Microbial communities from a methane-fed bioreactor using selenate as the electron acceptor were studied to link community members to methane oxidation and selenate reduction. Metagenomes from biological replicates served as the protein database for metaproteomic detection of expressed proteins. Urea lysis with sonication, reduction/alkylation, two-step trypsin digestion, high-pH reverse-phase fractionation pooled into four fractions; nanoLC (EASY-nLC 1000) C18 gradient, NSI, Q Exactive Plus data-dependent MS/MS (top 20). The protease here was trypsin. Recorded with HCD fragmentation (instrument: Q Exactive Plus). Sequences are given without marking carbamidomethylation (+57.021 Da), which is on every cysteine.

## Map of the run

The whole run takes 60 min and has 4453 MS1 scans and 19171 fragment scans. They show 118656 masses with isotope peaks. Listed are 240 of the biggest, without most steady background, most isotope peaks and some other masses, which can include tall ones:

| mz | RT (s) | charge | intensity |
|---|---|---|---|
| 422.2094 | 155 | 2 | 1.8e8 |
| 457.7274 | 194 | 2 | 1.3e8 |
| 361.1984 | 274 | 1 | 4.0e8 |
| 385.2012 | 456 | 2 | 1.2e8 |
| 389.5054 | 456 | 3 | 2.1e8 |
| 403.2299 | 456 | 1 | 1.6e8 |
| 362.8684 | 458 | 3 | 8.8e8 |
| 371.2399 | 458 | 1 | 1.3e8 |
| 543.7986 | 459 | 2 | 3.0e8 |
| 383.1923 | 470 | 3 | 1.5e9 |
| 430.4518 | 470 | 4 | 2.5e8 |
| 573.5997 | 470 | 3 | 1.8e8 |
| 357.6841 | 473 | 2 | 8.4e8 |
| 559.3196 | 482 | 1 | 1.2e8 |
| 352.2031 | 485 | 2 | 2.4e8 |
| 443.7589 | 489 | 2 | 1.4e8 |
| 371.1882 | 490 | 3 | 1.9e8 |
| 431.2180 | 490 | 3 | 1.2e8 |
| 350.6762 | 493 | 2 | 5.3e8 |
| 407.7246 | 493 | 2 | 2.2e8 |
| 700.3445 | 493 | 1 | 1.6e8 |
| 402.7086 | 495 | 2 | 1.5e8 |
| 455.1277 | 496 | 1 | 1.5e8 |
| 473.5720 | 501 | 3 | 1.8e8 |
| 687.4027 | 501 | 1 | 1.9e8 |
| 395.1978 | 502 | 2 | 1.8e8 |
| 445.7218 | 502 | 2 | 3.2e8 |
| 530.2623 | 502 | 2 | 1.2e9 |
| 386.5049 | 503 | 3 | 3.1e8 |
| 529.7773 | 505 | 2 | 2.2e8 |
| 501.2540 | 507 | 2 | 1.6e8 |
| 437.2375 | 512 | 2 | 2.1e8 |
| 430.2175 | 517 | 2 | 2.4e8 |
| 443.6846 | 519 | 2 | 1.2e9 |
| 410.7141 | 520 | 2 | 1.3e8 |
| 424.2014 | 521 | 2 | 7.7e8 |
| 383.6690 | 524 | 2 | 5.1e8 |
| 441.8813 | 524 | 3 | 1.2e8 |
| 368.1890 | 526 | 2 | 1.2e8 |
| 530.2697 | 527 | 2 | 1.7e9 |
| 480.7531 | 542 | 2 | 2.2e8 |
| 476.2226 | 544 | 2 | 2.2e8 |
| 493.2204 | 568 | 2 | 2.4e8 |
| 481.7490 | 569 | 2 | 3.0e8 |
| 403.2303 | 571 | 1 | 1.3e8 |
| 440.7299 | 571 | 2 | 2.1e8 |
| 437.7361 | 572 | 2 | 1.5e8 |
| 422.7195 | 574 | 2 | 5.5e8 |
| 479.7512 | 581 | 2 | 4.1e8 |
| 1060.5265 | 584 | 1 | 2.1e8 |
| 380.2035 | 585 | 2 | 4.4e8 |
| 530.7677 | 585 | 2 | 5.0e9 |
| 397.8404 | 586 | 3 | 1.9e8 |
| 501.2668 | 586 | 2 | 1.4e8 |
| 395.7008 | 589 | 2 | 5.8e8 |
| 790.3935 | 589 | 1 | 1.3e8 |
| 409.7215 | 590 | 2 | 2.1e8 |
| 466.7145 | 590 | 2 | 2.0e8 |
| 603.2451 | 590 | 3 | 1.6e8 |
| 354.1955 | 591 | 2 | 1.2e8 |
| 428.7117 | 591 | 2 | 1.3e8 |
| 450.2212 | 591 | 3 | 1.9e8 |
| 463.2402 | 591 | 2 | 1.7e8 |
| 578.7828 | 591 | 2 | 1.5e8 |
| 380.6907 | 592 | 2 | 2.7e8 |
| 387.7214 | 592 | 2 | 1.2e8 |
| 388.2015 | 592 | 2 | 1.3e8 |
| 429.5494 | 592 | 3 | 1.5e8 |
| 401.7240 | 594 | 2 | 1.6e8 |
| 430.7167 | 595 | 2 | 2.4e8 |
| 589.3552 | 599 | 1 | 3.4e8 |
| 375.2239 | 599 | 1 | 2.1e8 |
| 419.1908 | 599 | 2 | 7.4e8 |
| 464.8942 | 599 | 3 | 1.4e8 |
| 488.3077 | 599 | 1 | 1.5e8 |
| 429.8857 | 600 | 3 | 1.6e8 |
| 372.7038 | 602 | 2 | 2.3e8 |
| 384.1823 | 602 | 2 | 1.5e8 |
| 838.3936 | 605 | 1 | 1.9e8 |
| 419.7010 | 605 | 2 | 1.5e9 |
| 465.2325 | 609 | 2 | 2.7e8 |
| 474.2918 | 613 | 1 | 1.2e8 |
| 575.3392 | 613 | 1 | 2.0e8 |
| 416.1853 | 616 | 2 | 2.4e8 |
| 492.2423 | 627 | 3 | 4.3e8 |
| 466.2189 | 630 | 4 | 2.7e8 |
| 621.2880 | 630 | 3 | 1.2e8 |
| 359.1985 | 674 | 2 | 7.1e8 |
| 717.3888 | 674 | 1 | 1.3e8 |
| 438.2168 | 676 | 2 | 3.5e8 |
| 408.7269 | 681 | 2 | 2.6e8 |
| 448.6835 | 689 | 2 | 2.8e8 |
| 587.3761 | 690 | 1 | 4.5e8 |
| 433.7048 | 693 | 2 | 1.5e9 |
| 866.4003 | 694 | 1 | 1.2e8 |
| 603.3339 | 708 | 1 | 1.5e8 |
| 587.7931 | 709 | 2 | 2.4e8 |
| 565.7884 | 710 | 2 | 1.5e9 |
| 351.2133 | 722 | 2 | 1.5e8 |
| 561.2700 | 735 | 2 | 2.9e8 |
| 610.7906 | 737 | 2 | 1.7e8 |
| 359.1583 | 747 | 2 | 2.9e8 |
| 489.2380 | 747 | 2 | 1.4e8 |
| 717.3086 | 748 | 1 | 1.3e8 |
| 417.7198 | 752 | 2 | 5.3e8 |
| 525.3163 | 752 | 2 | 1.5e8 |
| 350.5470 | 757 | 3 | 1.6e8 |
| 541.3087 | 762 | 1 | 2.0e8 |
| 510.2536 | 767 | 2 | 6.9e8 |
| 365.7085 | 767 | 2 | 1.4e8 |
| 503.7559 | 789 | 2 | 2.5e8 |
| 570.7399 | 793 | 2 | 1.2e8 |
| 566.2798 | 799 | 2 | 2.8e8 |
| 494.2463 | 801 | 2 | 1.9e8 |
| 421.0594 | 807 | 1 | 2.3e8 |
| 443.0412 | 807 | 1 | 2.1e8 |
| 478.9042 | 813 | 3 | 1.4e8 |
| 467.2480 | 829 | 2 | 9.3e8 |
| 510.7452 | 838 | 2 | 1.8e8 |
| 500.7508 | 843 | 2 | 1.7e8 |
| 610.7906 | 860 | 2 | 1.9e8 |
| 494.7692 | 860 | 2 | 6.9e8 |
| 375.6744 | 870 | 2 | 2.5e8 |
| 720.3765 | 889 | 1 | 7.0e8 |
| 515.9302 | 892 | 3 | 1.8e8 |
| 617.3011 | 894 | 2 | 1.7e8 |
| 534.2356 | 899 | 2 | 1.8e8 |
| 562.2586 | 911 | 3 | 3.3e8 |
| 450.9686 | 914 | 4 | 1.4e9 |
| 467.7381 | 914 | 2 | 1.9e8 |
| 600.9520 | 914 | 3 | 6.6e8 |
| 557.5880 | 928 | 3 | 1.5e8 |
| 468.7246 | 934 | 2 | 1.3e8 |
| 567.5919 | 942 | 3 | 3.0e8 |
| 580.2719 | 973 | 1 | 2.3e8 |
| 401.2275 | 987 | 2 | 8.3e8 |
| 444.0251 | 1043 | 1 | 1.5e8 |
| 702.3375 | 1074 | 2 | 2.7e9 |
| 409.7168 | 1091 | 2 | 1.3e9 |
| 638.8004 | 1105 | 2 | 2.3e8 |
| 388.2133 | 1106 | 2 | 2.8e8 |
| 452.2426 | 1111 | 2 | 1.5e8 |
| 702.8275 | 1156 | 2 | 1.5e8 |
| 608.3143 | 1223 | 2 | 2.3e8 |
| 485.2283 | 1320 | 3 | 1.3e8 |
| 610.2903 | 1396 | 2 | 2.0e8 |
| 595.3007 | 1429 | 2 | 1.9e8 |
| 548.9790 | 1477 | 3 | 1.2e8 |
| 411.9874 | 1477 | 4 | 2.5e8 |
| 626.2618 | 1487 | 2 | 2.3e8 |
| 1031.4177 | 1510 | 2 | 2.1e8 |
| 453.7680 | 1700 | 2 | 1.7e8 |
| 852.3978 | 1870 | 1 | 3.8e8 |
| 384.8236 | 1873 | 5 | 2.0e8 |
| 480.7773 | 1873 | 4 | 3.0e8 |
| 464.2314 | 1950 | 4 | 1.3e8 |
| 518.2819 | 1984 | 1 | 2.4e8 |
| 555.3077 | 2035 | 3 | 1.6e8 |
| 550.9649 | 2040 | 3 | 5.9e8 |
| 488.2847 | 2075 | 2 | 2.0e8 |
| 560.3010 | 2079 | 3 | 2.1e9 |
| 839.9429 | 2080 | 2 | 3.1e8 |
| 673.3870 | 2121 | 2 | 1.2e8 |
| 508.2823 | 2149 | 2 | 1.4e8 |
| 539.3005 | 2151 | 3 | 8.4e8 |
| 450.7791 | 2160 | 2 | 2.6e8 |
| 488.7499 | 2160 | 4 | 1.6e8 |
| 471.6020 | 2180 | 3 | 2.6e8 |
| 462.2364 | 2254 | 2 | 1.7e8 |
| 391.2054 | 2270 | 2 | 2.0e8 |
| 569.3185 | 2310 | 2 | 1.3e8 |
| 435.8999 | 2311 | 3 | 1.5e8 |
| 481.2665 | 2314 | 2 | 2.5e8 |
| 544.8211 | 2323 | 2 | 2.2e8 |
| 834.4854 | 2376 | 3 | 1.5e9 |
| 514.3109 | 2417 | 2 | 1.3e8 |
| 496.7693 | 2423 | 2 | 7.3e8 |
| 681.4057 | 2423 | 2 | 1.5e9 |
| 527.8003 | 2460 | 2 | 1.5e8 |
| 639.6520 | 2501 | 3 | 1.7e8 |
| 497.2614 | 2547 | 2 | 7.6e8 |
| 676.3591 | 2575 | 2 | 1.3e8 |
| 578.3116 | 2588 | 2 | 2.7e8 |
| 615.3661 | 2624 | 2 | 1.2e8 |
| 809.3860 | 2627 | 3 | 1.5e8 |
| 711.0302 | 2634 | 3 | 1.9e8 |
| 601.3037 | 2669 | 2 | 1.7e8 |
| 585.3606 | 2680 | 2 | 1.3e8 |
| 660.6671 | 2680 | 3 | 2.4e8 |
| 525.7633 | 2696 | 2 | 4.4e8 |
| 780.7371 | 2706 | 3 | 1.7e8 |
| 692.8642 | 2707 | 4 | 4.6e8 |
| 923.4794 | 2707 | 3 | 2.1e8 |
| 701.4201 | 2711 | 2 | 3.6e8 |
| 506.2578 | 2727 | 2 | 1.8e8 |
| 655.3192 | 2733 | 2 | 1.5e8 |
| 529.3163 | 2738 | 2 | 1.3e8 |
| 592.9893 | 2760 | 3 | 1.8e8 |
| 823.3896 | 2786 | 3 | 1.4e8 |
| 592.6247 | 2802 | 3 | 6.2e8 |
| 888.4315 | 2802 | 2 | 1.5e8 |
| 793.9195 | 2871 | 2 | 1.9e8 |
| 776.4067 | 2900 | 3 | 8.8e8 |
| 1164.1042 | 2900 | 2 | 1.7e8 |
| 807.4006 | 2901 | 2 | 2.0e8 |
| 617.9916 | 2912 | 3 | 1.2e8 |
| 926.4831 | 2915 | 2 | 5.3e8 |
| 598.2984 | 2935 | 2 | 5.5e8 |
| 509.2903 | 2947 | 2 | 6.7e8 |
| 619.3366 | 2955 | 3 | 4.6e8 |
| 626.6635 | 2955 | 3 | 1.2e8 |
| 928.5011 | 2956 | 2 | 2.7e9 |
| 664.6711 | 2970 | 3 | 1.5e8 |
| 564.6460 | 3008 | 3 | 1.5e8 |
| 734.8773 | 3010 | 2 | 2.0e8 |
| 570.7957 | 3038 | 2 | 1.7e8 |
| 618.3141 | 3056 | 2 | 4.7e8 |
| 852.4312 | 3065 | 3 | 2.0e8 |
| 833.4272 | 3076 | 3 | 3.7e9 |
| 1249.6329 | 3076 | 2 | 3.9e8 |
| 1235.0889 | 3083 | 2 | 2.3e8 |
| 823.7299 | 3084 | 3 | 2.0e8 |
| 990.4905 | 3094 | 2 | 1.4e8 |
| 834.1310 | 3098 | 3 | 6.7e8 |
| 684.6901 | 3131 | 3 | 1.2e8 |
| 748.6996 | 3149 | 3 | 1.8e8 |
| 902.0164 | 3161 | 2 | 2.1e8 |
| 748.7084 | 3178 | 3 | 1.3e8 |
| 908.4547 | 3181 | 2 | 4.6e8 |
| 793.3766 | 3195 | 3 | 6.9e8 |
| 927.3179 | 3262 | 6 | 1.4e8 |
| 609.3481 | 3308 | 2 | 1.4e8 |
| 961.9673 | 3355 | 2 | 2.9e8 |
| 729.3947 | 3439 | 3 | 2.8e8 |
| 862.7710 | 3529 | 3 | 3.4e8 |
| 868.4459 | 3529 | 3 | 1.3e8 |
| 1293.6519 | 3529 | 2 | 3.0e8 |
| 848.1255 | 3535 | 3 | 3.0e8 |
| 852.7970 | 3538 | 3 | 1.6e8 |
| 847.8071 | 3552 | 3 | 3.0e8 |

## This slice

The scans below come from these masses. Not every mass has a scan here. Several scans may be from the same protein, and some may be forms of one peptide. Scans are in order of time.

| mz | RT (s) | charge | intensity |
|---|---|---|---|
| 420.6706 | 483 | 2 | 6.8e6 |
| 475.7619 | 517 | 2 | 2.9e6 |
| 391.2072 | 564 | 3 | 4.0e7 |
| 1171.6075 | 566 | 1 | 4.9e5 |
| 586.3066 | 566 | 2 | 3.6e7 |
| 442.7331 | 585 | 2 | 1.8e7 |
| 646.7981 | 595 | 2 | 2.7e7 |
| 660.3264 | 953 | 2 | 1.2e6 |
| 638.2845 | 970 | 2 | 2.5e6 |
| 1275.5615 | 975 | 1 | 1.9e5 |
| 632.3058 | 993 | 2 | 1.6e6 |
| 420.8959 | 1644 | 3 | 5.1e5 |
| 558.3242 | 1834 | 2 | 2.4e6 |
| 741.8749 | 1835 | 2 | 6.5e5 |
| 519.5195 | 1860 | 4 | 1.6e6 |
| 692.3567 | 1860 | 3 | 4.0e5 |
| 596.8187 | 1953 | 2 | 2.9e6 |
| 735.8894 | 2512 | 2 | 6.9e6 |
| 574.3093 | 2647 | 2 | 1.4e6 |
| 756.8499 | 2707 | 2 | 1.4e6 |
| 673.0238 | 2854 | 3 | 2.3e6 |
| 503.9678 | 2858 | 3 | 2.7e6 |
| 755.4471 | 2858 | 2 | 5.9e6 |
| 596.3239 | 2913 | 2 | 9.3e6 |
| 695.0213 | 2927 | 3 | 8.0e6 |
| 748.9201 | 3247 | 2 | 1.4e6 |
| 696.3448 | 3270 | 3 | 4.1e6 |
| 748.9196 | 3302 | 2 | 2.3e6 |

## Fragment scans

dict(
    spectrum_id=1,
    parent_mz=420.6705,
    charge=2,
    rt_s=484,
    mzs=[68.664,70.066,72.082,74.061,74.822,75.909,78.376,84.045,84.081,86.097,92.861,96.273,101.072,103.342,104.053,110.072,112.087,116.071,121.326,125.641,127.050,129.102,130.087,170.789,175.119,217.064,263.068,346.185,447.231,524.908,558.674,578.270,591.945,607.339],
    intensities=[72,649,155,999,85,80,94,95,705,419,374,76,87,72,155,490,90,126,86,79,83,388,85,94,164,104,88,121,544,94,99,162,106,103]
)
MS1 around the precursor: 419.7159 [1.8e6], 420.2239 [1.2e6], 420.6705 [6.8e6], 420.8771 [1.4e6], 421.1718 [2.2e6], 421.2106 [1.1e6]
Possible sequences:
1. M[Oxidation]DMTGNR (0.75)
Peak labels: y1 at 175.119 | y3 at 346.185 | y4 at 447.231 | y5 at 578.270 | b2 at 263.068 | immonium T at 74.061 | immonium M at 104.053 | immonium R-NH3 at 112.087

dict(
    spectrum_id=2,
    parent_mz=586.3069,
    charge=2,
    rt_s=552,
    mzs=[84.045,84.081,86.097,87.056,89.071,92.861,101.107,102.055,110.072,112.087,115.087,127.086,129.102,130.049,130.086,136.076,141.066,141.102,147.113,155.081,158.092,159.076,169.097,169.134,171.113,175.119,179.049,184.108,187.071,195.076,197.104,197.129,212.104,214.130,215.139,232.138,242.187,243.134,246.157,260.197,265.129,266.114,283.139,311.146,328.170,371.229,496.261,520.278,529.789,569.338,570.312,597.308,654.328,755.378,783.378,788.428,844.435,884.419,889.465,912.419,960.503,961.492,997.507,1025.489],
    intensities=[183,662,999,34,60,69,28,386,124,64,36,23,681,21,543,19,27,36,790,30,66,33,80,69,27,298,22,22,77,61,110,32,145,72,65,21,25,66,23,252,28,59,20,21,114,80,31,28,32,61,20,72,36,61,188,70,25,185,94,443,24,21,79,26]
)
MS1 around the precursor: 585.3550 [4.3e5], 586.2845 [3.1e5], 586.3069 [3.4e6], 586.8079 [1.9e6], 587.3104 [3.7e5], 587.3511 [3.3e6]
Possible sequences:
1. GRNPATGEEIK (0.99)
Peak labels: y1 at 147.113 | y2 at 260.197 | y8 at 844.435 | b2 at 214.130 | b3 at 328.170 | b5 at 496.261 | b6 at 597.308 | b7 at 654.328 | b8 at 783.378 | b9 at 912.419 | b10 at 1025.489 | y1-H2O at 129.102 | y1-NH3 at 130.086 | y2-H2O at 242.187 | y3-H2O at 371.229 | b2-NH3 at 197.104 | b3-NH3 at 311.146 | a8 at 755.378 | a9 at 884.419 | a10 at 997.507 | TG-H2O internal at 141.066 | PA-CO internal at 141.102 | TG internal at 159.076 | PA internal at 169.097 | NP-CO internal at 184.108 | GE internal at 187.071 | NP internal at 212.104 | EI-CO internal at 215.139 | EI internal at 243.134 | NPA internal at 283.139 | immonium E-H2O at 84.045 | immonium K-NH3 at 84.081 | immonium L/I at 86.097 | immonium N at 87.056 | immonium K at 101.107 | immonium E at 102.055 | immonium R-NH3 at 112.087

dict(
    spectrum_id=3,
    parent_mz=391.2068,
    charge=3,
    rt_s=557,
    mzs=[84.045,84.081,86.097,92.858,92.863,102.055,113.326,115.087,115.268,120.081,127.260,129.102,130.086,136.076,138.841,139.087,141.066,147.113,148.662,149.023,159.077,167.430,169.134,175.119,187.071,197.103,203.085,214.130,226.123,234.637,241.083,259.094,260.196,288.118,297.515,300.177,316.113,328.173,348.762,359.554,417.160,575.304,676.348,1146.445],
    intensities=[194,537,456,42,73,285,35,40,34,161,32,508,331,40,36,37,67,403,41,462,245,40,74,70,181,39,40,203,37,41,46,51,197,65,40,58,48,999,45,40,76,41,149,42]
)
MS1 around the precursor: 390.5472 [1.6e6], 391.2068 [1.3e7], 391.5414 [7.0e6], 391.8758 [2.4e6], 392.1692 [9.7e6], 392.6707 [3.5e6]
Same neutral mass as scan 2, at another charge and at about the same time. The peaks in common include scan 2's b2, b3, y1 and y2.
Possible sequences:
1. GRNPATGEEIK (0.99)
Peak labels: y1 at 147.113 | y2 at 260.196 | y5 at 575.304 | y6 at 676.348 | b2 at 214.130 | b3 at 328.173 | y1-H2O at 129.102 | y1-NH3 at 130.086 | b2-NH3 at 197.103 | a3 at 300.177 | TG-H2O internal at 141.066 | TG internal at 159.077 | GE internal at 187.071 | EE-H2O internal at 241.083 | EE internal at 259.094 | TGE internal at 288.118 | GEE internal at 316.113 | TGEE internal at 417.160 | immonium E-H2O at 84.045 | immonium K-NH3 at 84.081 | immonium L/I at 86.097 | immonium E at 102.055

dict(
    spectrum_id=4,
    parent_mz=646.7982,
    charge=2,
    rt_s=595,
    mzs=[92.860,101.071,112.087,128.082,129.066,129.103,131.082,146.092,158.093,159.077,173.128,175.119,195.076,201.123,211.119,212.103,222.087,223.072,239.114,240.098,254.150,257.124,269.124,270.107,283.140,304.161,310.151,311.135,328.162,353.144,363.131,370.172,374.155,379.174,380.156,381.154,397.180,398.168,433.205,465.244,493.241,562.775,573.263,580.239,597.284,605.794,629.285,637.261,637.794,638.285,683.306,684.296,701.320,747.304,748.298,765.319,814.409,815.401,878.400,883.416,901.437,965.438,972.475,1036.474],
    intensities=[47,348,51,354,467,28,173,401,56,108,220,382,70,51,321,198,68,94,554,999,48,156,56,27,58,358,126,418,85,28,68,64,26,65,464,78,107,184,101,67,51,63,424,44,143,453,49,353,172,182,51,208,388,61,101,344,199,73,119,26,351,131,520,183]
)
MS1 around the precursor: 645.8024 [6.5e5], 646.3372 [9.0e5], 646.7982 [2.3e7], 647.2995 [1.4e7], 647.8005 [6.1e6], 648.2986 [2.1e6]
Possible sequences:
1. QQASIQGM[Oxidation]EER (0.99)
Peak labels: y1 at 175.119 | y2 at 304.161 | y3 at 433.205 | y4 at 580.239 | y5 at 637.261 | y6 at 765.319 | y7 at 878.400 | y8 at 965.438 | y9 at 1036.474 | b2 at 257.124 | b3 at 328.162 | y1-NH3 at 158.093 | y5-CH4SO at 573.263 | y6-CH4SO at 701.320 | y6-H2O at 747.304 | y6-NH3 at 748.298 | y6-H2O²⁺ at 374.155 | y7-CH4SO at 814.409 | y8-CH4SO at 901.437 | y9-CH4SO at 972.475 | b2-H2O at 239.114 | b2-NH3 at 240.098 | b3-H2O at 310.151 | b3-NH3 at 311.135 | b4-H2O at 397.180 | b4-NH3 at 398.168 | a1 at 101.071 | precursor-H2O²⁺ at 637.794 | precursor-NH3²⁺ at 638.285 | AS-CO internal at 131.082 | AS internal at 159.077 | SI-CO internal at 173.128 | SI internal at 201.123 | immonium R-NH3 at 112.087

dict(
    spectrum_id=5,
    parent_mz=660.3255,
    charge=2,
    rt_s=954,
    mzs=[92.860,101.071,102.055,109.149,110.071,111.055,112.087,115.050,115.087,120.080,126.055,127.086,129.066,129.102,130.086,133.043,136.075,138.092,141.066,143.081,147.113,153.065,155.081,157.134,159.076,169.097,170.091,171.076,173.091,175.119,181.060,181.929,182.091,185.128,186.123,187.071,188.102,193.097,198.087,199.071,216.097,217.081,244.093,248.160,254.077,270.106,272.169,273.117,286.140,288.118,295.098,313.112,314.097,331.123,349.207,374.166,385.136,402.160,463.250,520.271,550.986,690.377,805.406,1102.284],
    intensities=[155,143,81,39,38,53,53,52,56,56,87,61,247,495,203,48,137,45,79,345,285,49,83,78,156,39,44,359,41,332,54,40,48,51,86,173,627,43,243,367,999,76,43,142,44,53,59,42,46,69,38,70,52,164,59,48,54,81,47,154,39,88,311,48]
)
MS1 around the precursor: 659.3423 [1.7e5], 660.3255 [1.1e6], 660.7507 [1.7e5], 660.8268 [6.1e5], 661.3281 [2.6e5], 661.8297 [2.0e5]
Possible sequences:
1. NTDALDAVGNTTK (0.99)
Peak labels: y1 at 147.113 | y2 at 248.160 | y3 at 349.207 | y4 at 463.250 | y5 at 520.271 | y7 at 690.377 | y8 at 805.406 | b2 at 216.097 | b3 at 331.123 | b4 at 402.160 | y1-H2O at 129.102 | y1-NH3 at 130.086 | b2-H2O at 198.087 | b2-NH3 at 199.071 | b3-H2O at 313.112 | b3-NH3 at 314.097 | b4-NH3 at 385.136 | a2 at 188.102 | a4 at 374.166 | AL-CO internal at 157.134 | DA-CO internal at 159.076 | AL internal at 185.128 | DA internal at 187.071 | TD internal at 217.081 | TDA-H2O internal at 270.106 | GNT internal at 273.117 | DAV internal at 286.140 | TDA internal at 288.118

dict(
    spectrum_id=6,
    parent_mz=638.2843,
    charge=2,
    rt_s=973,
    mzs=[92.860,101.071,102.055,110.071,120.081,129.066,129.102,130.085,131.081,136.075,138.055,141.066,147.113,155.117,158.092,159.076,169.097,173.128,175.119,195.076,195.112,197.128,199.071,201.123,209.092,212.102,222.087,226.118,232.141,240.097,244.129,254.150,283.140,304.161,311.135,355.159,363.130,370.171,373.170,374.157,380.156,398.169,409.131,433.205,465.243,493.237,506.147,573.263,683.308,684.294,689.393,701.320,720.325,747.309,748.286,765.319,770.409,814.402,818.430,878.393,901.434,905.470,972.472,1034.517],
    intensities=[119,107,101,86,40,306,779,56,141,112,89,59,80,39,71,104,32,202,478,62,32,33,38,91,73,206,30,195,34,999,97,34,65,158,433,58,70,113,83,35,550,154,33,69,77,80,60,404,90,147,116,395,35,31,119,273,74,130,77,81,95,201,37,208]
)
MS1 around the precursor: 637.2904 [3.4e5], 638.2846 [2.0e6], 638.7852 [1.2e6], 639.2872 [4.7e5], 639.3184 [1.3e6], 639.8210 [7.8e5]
Compared with scan 4, this peptide measures about 17.03 Da lighter. Recurring here: that scan's y1, y2, y3 and y6. Shifted by that mass: that scan's b2 to 240.097, b3 to 311.135.
Possible sequences:
1. [Gln->pyro-Glu]-QQASIQGM[Oxidation]EER (0.99)
Peak labels: y1 at 175.119 | y2 at 304.161 | y3 at 433.205 | y6 at 765.319 | b2 at 240.097 | b3 at 311.135 | b4 at 398.169 | y1-NH3 at 158.092 | y5-CH4SO at 573.263 | y6-CH4SO at 701.320 | y6-H2O at 747.309 | y6-NH3 at 748.286 | y6-H2O²⁺ at 374.157 | y7-CH4SO at 814.402 | y8-CH4SO at 901.434 | y9-CH4SO at 972.472 | b2-H2O at 222.087 | b4-H2O at 380.156 | b5-H2O at 493.237 | a2 at 212.102 | a3 at 283.140 | a4 at 370.171 | AS-CO internal at 131.081 | AS-H2O internal at 141.066 | AS internal at 159.076 | SI-CO internal at 173.128 | SI internal at 201.123 | immonium Q at 101.071 | immonium E at 102.055

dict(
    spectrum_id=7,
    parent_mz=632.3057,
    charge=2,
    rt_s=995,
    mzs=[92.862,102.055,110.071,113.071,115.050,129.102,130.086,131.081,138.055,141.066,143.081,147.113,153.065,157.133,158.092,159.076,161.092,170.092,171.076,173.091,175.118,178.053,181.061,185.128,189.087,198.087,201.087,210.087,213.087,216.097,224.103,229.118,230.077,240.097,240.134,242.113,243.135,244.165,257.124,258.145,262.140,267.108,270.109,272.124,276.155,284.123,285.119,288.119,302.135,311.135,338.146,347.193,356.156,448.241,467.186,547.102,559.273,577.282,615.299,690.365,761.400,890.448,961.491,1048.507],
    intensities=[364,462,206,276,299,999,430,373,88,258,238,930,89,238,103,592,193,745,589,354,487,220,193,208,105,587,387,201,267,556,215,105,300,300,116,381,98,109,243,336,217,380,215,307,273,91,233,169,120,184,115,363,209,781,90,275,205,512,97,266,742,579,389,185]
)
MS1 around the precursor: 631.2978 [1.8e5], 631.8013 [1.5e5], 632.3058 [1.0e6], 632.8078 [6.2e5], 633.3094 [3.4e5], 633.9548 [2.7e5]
Possible sequences:
1. GGTSAEAIETAEK (0.99)
Peak labels: y1 at 147.113 | y2 at 276.155 | y3 at 347.193 | y4 at 448.241 | y5 at 577.282 | y6 at 690.365 | y7 at 761.400 | y8 at 890.448 | y9 at 961.491 | y10 at 1048.507 | b2 at 115.050 | b3 at 216.097 | y1-H2O at 129.102 | y1-NH3 at 130.086 | y2-H2O at 258.145 | y5-H2O at 559.273 | b3-H2O at 198.087 | b4-H2O at 285.119 | b5-H2O at 356.156 | SAE-H2O internal at 270.109 | AEA internal at 272.124 | ETA-H2O internal at 284.123 | SAE internal at 288.119 | ETA internal at 302.135 | immonium E at 102.055

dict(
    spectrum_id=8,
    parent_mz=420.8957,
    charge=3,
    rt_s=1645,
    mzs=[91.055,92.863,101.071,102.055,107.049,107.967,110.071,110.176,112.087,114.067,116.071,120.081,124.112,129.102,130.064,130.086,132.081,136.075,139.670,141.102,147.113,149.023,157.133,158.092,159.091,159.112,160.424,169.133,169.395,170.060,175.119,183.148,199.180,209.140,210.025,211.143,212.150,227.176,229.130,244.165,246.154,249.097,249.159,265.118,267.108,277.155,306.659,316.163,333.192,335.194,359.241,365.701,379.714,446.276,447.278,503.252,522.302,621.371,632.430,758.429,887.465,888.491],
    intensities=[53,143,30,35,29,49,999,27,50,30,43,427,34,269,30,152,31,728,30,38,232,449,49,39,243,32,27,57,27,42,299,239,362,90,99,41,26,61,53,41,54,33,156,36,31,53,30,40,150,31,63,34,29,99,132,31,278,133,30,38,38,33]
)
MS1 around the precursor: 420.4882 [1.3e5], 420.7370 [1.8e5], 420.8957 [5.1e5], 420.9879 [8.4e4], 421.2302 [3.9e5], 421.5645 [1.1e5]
Possible sequences:
1. PLYEHVYLAR (0.99)
Peak labels: y1 at 175.119 | y2 at 246.154 | y3 at 359.241 | y4 at 522.302 | y5 at 621.371 | y6 at 758.429 | y6²⁺ at 379.714 | y7 at 887.465 | b2 at 211.143 | b4 at 503.252 | y1-NH3 at 158.092 | y2-NH3 at 229.130 | a2 at 183.148 | EH-H2O internal at 249.097 | LY-CO internal at 249.159 | EH internal at 267.108 | LY internal at 277.155 | immonium E at 102.055 | immonium H at 110.071 | immonium R-NH3 at 112.087 | immonium Y at 136.075

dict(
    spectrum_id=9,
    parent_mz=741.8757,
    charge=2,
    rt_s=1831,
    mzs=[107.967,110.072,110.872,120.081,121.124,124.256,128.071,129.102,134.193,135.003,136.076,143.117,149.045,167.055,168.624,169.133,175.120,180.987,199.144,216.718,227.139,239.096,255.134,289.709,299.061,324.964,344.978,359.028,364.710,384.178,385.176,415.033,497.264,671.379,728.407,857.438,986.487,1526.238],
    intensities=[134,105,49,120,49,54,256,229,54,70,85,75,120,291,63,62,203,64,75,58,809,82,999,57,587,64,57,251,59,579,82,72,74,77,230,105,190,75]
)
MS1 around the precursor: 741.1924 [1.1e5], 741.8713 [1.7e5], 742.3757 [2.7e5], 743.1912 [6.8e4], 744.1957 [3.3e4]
Possible sequences:
1. [Delta:H(2)C(2)]-VEELEEGPSAQLR (0.85)
Peak labels: y1 at 175.120 | y6 at 671.379 | y7 at 728.407 | y7²⁺ at 364.710 | y8 at 857.438 | y9 at 986.487 | b2 at 255.134 | b3 at 384.178 | b4 at 497.264 | a2 at 227.139

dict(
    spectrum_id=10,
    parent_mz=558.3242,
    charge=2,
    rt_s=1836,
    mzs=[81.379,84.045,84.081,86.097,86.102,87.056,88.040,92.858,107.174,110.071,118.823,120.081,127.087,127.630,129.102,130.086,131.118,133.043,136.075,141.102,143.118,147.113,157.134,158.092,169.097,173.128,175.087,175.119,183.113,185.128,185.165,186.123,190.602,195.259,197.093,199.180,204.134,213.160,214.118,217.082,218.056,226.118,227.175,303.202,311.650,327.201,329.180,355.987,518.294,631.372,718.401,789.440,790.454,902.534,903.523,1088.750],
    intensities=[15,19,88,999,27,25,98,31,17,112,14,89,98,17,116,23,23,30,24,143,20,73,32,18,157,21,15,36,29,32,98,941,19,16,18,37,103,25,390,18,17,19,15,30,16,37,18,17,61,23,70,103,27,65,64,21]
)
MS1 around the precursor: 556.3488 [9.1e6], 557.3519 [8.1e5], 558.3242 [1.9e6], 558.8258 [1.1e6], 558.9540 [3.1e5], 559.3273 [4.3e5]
Possible sequences:
1. NVIASLGGTVGK (0.99)
Peak labels: y1 at 147.113 | y2 at 204.134 | y3 at 303.202 | y6 at 518.294 | y7 at 631.372 | y8 at 718.401 | y9 at 789.440 | y10 at 902.534 | b2 at 214.118 | b3 at 327.201 | y1-H2O at 129.102 | y1-NH3 at 130.086 | b2-NH3 at 197.093 | a1 at 87.056 | a2 at 186.123 | IA-CO internal at 157.134 | IA internal at 185.128 | VI-CO internal at 185.165 | VI internal at 213.160 | ASLG internal at 329.180 | immonium K-NH3 at 84.081 | immonium L/I at 86.097

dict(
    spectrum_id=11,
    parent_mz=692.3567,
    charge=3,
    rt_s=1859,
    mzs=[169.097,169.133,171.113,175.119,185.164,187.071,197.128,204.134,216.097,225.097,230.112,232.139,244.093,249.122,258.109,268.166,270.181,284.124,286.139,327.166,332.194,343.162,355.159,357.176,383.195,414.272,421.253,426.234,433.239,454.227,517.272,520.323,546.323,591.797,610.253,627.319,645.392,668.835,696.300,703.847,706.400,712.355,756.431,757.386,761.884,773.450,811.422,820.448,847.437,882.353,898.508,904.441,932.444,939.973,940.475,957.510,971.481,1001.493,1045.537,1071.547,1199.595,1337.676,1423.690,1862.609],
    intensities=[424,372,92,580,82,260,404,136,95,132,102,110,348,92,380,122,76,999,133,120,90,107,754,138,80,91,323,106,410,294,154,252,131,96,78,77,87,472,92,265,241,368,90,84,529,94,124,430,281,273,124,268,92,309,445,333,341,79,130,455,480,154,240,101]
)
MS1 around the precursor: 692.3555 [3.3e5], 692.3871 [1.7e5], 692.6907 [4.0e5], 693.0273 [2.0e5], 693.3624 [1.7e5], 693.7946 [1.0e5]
Possible sequences:
1. VPADAVVSHQNHNWVFVR (0.99)
Peak labels: y1 at 175.119 | y3 at 421.253 | y4 at 520.323 | y5 at 706.400 | y6 at 820.448 | y7 at 957.510 | y8 at 1071.547 | y9 at 1199.595 | y10²⁺ at 668.835 | y11 at 1423.690 | y11²⁺ at 712.355 | y12²⁺ at 761.884 | y13²⁺ at 811.422 | y15²⁺ at 904.441 | y16²⁺ at 939.973 | b2 at 197.128 | b3 at 268.166 | b4 at 383.195 | b5 at 454.227 | y7-NH3 at 940.475 | y9-NH3²⁺ at 591.797 | y11-NH3²⁺ at 703.847 | a2 at 169.133 | a5 at 426.234 | PA internal at 169.097 | AV internal at 171.113 | AD internal at 187.071 | SH internal at 225.097 | ADA internal at 258.109 | AVV internal at 270.181 | PAD internal at 284.124 | DAV internal at 286.139 | PADA internal at 355.159 | ADAV internal at 357.176

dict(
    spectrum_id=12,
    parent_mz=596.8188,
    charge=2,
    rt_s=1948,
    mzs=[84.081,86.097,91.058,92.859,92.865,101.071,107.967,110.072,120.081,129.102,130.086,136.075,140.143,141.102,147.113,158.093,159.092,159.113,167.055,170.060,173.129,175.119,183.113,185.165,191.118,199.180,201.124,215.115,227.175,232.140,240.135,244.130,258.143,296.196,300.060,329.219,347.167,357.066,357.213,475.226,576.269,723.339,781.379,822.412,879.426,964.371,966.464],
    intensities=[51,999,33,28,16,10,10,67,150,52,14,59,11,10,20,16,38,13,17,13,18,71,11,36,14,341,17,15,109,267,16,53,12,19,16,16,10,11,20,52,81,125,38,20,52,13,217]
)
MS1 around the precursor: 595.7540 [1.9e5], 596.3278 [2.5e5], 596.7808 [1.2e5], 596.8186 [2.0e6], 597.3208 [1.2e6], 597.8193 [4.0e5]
Possible sequences:
1. ILSGVFTGADGR (0.99)
Peak labels: y1 at 175.119 | y2 at 232.140 | y3 at 347.167 | y5 at 475.226 | y6 at 576.269 | y7 at 723.339 | y8 at 822.412 | y9 at 879.426 | y10 at 966.464 | b2 at 227.175 | y1-NH3 at 158.093 | y2-NH3 at 215.115 | b3-H2O at 296.196 | a2 at 199.180 | LS-CO internal at 173.129 | LS-H2O internal at 183.113 | LS internal at 201.124 | LSG-H2O internal at 240.135 | SGV internal at 244.130 | LSG internal at 258.143 | LSGV internal at 357.213 | immonium L/I at 86.097 | immonium F at 120.081

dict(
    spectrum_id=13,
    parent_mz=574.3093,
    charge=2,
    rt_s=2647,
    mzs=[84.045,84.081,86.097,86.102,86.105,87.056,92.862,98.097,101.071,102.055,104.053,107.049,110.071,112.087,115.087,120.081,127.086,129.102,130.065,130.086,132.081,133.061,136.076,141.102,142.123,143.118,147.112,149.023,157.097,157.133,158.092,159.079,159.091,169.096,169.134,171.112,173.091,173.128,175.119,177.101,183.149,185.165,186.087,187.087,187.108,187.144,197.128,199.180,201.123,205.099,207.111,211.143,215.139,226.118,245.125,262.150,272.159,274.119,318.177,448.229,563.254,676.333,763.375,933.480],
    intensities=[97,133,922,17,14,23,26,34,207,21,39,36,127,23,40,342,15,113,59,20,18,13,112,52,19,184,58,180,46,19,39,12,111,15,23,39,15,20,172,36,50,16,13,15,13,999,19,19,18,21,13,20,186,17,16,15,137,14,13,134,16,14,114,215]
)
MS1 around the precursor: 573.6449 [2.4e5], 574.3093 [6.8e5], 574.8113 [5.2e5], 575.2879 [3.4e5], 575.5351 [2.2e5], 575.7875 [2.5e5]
Possible sequences:
1. TLGLSLDWSR (0.99)
Peak labels: y1 at 175.119 | y2 at 262.150 | y3 at 448.229 | y4 at 563.254 | y5 at 676.333 | y6 at 763.375 | y8 at 933.480 | b2 at 215.139 | b3 at 272.159 | y1-NH3 at 158.092 | y2-NH3 at 245.125 | b2-H2O at 197.128 | a2 at 187.144 | LG-CO internal at 143.118 | LG internal at 171.112 | LS-CO internal at 173.128 | LS internal at 201.123 | WS internal at 274.119 | immonium L/I at 86.097 | immonium R-NH3 at 112.087 | immonium W at 159.091

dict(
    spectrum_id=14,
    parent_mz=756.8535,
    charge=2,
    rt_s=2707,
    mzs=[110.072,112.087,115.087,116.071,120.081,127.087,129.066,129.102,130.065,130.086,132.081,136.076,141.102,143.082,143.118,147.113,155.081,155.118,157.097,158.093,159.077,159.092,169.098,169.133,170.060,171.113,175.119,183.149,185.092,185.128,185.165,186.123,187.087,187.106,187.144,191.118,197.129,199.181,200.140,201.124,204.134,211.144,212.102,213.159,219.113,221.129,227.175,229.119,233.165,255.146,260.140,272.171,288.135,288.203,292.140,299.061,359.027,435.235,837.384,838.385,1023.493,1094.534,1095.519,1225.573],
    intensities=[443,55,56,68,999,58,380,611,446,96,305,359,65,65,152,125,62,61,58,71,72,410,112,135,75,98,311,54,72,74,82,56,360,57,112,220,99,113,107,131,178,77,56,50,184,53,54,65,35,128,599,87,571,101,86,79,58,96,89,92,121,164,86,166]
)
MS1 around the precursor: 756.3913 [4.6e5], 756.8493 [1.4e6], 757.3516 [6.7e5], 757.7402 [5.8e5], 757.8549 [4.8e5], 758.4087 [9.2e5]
Possible sequences:
1. TWMASVSWEYPR (0.99)
Peak labels: y1 at 175.119 | y2 at 272.171 | y3 at 435.235 | y6 at 837.384 | y8 at 1023.493 | y9 at 1094.534 | y10 at 1225.573 | b2 at 288.135 | y1-NH3 at 158.093 | y2-NH3 at 255.146 | a2 at 260.140 | immonium R-NH3 at 112.087 | immonium Y at 136.076 | immonium W at 159.092 | y6 13C at 838.385

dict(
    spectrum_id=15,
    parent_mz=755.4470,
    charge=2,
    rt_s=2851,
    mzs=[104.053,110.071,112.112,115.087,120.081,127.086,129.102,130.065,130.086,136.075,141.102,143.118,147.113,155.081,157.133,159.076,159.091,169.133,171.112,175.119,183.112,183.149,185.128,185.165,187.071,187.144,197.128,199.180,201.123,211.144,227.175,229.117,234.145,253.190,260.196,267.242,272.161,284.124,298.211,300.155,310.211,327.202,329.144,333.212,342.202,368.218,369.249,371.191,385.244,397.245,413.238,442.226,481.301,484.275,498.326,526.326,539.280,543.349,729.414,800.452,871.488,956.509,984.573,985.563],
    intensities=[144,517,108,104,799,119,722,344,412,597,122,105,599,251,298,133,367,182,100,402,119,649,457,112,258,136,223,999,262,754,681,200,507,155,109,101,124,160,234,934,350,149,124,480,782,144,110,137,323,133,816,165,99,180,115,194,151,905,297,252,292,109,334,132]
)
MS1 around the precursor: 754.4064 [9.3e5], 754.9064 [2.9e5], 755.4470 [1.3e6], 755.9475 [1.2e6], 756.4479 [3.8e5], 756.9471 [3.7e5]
Possible sequences:
1. LLDALLAAGEPIVSK (0.99)
Peak labels: y1 at 147.113 | y2 at 234.145 | y3 at 333.212 | y5 at 543.349 | y7 at 729.414 | y8 at 800.452 | y9 at 871.488 | y10 at 984.573 | b2 at 227.175 | b3 at 342.202 | b4 at 413.238 | b5 at 526.326 | y1-H2O at 129.102 | y1-NH3 at 130.086 | y10-NH3²⁺ at 484.275 | a2 at 199.180 | a4 at 385.244 | a5 at 498.326 | GEP internal at 284.124 | ALL internal at 298.211 | LDA internal at 300.155 | PIV internal at 310.211 | AAGE internal at 329.144 | ALLA internal at 369.249 | PIVS internal at 397.245

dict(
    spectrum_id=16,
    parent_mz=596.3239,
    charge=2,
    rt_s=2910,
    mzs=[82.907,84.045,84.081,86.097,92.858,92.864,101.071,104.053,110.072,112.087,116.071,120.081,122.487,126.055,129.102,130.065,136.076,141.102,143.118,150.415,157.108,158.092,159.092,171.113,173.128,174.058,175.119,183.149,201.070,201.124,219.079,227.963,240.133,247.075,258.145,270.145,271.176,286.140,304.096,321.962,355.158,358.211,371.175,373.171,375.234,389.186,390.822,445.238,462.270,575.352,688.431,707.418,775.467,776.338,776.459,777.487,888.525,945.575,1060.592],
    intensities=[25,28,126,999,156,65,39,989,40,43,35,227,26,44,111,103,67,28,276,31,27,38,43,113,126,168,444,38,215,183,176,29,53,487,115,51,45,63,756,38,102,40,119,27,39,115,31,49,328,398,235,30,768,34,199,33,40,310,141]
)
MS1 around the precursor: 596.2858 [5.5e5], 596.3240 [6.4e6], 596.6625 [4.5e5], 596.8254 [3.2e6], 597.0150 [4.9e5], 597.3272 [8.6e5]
Possible sequences:
1. MDGLSLISSLR (0.99)
Peak labels: y1 at 175.119 | y3 at 375.234 | y4 at 462.270 | y5 at 575.352 | y6 at 688.431 | y7 at 775.467 | y9 at 945.575 | y10 at 1060.592 | b2 at 247.075 | b3 at 304.096 | y1-H2O at 157.108 | y1-NH3 at 158.092 | y2-NH3 at 271.176 | y3-NH3 at 358.211 | y4-NH3 at 445.238 | a2 at 219.079 | GL-CO internal at 143.118 | GL internal at 171.113 | LS-CO internal at 173.128 | LS internal at 201.124 | GLS-H2O internal at 240.133 | GLS internal at 258.145 | DGL internal at 286.140 | DGLS internal at 373.171 | immonium L/I at 86.097 | immonium M at 104.053 | immonium R-NH3 at 112.087

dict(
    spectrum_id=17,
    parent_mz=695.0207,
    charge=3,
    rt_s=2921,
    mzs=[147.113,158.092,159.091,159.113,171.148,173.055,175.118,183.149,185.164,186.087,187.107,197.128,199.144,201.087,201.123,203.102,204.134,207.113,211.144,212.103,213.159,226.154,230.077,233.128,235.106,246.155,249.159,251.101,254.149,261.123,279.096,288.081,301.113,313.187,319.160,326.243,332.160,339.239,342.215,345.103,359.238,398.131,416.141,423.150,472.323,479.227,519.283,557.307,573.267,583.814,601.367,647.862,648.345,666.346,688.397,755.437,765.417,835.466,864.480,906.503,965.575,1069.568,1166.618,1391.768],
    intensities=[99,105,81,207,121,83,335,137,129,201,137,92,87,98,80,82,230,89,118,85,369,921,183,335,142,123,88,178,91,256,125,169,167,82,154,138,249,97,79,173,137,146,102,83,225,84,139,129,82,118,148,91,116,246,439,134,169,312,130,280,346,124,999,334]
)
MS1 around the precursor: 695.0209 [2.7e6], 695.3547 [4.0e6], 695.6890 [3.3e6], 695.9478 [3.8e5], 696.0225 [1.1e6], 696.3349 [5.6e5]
Possible sequences:
1. AGGDDYLPKPYAFSELLAR (0.99)
Peak labels: y1 at 175.118 | y2 at 246.155 | y3 at 359.238 | y4 at 472.323 | y5 at 601.367 | y6 at 688.397 | y7 at 835.466 | y8 at 906.503 | y9 at 1069.568 | y10 at 1166.618 | y10²⁺ at 583.814 | y11²⁺ at 647.862 | y12 at 1391.768 | b3 at 186.087 | b4 at 301.113 | b5 at 416.141 | y3-NH3 at 342.215 | b5-H2O at 398.131 | a3 at 158.092 | GGD internal at 230.077 | GDD internal at 288.081 | PYA internal at 332.160 | LPK internal at 339.239 | GGDD internal at 345.103 | PYAF internal at 479.227 | PKPYA internal at 557.307

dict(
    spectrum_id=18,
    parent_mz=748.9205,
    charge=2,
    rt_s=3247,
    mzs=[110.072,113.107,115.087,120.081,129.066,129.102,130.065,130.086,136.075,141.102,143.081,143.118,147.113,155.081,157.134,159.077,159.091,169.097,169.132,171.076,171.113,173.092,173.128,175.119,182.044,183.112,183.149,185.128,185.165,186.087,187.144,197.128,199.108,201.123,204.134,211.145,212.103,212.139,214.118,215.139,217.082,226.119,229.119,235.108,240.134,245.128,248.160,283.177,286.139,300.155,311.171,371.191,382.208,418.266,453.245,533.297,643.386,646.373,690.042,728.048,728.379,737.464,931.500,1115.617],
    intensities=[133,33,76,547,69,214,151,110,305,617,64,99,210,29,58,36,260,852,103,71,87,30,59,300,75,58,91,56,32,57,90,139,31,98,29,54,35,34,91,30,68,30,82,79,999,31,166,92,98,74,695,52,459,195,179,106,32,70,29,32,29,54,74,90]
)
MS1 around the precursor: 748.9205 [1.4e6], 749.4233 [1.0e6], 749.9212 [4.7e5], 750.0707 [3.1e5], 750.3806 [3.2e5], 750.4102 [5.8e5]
Possible sequences:
1. [Delta:H(2)C(2)]-AAAAAAIDAVIDGITK (0.90)
Peak labels: y1 at 147.113 | y2 at 248.160 | y4 at 418.266 | y5 at 533.297 | y6 at 646.373 | y9 at 931.500 | b2 at 169.097 | b3 at 240.134 | b4 at 311.171 | b5 at 382.208 | b6 at 453.245 | y1-H2O at 129.102 | y1-NH3 at 130.086 | a2 at 141.102 | a3 at 212.139 | a4 at 283.177 | AA-CO internal at 115.087 | AA internal at 143.081 | AV-CO internal at 143.118 | AI-CO internal at 157.134 | AV internal at 171.113 | AI internal at 185.128 | IT-CO internal at 187.144 | IT-H2O internal at 197.128 | ID-CO internal at 201.123 | AAA internal at 214.118 | IT internal at 215.139 | ID internal at 229.119 | DAV internal at 286.139 | AID internal at 300.155 | AAID internal at 371.191

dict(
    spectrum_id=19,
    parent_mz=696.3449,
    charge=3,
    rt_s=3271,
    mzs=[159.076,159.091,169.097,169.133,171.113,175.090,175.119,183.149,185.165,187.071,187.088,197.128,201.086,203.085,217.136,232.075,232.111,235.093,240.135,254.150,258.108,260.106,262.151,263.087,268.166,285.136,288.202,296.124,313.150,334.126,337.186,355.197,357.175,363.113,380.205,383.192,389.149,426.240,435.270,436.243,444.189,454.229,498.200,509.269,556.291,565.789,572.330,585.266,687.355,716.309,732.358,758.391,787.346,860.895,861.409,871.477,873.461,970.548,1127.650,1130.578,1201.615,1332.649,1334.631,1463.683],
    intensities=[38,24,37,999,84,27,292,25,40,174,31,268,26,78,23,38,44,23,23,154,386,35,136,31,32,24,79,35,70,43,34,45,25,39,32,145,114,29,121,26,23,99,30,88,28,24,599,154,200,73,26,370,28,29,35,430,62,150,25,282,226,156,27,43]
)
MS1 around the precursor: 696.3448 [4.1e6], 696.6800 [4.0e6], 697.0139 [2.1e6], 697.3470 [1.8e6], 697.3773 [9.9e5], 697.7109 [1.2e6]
Possible sequences:
1. AVPVGEAMMACVLADHFLR (0.99)
Peak labels: y1 at 175.119 | y2 at 288.202 | y3 at 435.270 | y4 at 572.330 | y5 at 687.355 | y6 at 758.391 | y7 at 871.477 | y7²⁺ at 436.243 | y8 at 970.548 | y9 at 1130.578 | y9²⁺ at 565.789 | y10 at 1201.615 | y11 at 1332.649 | y12 at 1463.683 | y12²⁺ at 732.358 | y15²⁺ at 860.895 | b2 at 171.113 | b3 at 268.166 | GE-CO internal at 159.076 | VP-CO internal at 169.133 | AM-CO internal at 175.090 | GE internal at 187.071 | VP internal at 197.128 | EA internal at 201.086 | AM internal at 203.085 | AC internal at 232.075 | CV-CO internal at 232.111 | MM-CO internal at 235.093 | PVG internal at 254.150 | GEA internal at 258.108 | CV internal at 260.106 | MM internal at 263.087 | HF internal at 285.136 | AMM internal at 334.126 | VGEA internal at 357.175 | MAC internal at 363.113 | PVGE internal at 383.192 | GEAM internal at 389.149 | PVGEA internal at 454.229 | PVGEAM internal at 585.266

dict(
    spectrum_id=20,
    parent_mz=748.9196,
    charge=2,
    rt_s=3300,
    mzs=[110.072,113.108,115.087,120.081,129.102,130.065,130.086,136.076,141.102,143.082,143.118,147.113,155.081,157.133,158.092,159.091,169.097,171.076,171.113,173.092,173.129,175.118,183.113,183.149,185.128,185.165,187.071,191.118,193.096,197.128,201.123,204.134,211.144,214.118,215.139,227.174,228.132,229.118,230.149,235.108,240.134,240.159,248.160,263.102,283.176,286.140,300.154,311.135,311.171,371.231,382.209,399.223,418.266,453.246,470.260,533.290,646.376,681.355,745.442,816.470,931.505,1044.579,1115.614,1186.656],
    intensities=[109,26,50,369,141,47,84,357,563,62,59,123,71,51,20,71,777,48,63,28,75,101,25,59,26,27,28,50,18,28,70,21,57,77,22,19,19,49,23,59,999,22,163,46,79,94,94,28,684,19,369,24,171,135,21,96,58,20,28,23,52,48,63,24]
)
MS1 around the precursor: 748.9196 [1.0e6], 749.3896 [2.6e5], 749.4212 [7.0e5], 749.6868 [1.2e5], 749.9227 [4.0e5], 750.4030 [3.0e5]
The same precursor as scan 18. Recurring here: scan 18's b5, b6, y1, y2, y4, y5, y6 and y9.
Possible sequences:
1. [Delta:H(2)C(2)]-AAAAAAIDAVIDGITK (0.90)
Peak labels: y1 at 147.113 | y2 at 248.160 | y4 at 418.266 | y5 at 533.290 | y6 at 646.376 | y7 at 745.442 | y9 at 931.505 | y10 at 1044.579 | y11 at 1115.614 | y12 at 1186.656 | b2 at 169.097 | b3 at 240.134 | b4 at 311.171 | b5 at 382.209 | b6 at 453.246 | b8 at 681.355 | y1-H2O at 129.102 | y1-NH3 at 130.086 | y2-H2O at 230.149 | a2 at 141.102 | a4 at 283.176 | AA-CO internal at 115.087 | AA internal at 143.082 | AV-CO internal at 143.118 | AI-CO internal at 157.133 | AV internal at 171.113 | AI internal at 185.128 | DA internal at 187.071 | IT-H2O internal at 197.128 | ID-CO internal at 201.123 | AAA internal at 214.118 | IT internal at 215.139 | ID internal at 229.118 | DAV internal at 286.140 | AID internal at 300.154 | IDAV internal at 399.223

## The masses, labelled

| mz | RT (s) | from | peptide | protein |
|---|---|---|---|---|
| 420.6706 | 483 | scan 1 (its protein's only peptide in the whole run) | M[Oxidation]DMTGNR (uncertain) | TonB-dependent receptor (A0A9W6GUX1), if the peptide is right (rests on one peptide) |
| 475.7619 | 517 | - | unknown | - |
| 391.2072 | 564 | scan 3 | GRNPATGEEIK | HU family DNA-binding protein (A0A3G8M744) |
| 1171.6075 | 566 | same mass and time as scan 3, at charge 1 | GRNPATGEEIK | HU family DNA-binding protein (A0A3G8M744) |
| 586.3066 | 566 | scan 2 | GRNPATGEEIK | HU family DNA-binding protein (A0A3G8M744) |
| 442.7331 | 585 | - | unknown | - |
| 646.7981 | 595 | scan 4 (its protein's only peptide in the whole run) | QQASIQGM[Oxidation]EER | Methanol dehydrogenase [cytochrome c] subunit 2 (A0A9W6LUL7) (rests on one peptide) |
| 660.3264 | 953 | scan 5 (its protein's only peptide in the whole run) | NTDALDAVGNTTK | hppA (rests on one peptide) |
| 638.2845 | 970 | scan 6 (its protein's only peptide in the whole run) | [Gln->pyro-Glu]-QQASIQGM[Oxidation]EER | Methanol dehydrogenase [cytochrome c] subunit 2 (A0A9W6LUL7) (rests on one peptide) |
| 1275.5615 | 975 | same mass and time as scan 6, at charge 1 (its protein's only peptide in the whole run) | [Gln->pyro-Glu]-QQASIQGM[Oxidation]EER | Methanol dehydrogenase [cytochrome c] subunit 2 (A0A9W6LUL7) (rests on one peptide) |
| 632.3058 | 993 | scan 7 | GGTSAEAIETAEK | leuS |
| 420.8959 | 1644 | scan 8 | PLYEHVYLAR | rpsF |
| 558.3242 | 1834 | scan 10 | NVIASLGGTVGK | rpsF |
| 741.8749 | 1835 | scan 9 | [Delta:H(2)C(2)]-VEELEEGPSAQLR | a variant or close relative of rpsF |
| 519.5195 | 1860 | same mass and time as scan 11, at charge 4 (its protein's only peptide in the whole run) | VPADAVVSHQNHNWVFVR | Efflux RND transporter periplasmic adaptor subunit (A0A3G8MCV4) (rests on one peptide) |
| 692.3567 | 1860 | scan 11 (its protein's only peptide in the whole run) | VPADAVVSHQNHNWVFVR | Efflux RND transporter periplasmic adaptor subunit (A0A3G8MCV4) (rests on one peptide) |
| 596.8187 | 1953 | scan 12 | ILSGVFTGADGR | aroC |
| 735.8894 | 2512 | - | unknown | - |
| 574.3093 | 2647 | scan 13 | TLGLSLDWSR | leuS |
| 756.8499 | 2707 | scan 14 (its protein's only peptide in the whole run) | TWMASVSWEYPR | trbG (rests on one peptide) |
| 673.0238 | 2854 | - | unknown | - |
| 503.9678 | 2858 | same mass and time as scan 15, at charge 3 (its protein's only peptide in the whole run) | LLDALLAAGEPIVSK | (2Fe-2S) ferredoxin (A0A9W6GWE4) (rests on one peptide) |
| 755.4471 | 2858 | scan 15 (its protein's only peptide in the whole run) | LLDALLAAGEPIVSK | (2Fe-2S) ferredoxin (A0A9W6GWE4) (rests on one peptide) |
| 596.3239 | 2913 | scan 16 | MDGLSLISSLR | DNA-binding response regulator (A0A9W6GVS0) |
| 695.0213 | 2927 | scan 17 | AGGDDYLPKPYAFSELLAR | DNA-binding response regulator (A0A9W6GVS0) |
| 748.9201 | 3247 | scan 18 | [Delta:H(2)C(2)]-AAAAAAIDAVIDGITK | HU family DNA-binding protein (A0A3G8M744) |
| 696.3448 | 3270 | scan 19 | AVPVGEAMMACVLADHFLR | aroC |
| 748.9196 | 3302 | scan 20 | [Delta:H(2)C(2)]-AAAAAAIDAVIDGITK | HU family DNA-binding protein (A0A3G8M744) |

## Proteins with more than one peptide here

- Scans 2, 3, 18 and 20: 2 peptides of HU family DNA-binding protein (EHO51_09865, A0A3G8M744, Methylocystis rosea). These scans cover residues 19-34 and 60-70 of its 93 residues.
- Scans 7 and 13: 2 peptides of Leucine--tRNA ligase (leuS, A0A9W6LT46, Methylocystis echinoides). These scans cover residues 115-124 and 292-304 of its 878 residues.
- Scans 8, 9 and 10: 3 peptides of Small ribosomal subunit protein bS6 (rpsF, A0A3G8M8W6, Methylocystis rosea) or of its close relatives.
- Scans 12 and 19: 2 peptides of Chorismate synthase (aroC, A0A9W6GWF7, Methylocystis echinoides). These scans cover residues 67-78 and 333-351 of its 358 residues.
- Scans 16 and 17: 2 peptides of DNA-binding response regulator (LMG27198_29630, A0A9W6GVS0, Methylocystis echinoides). These scans cover residues 61-71 and 97-115 of its 231 residues.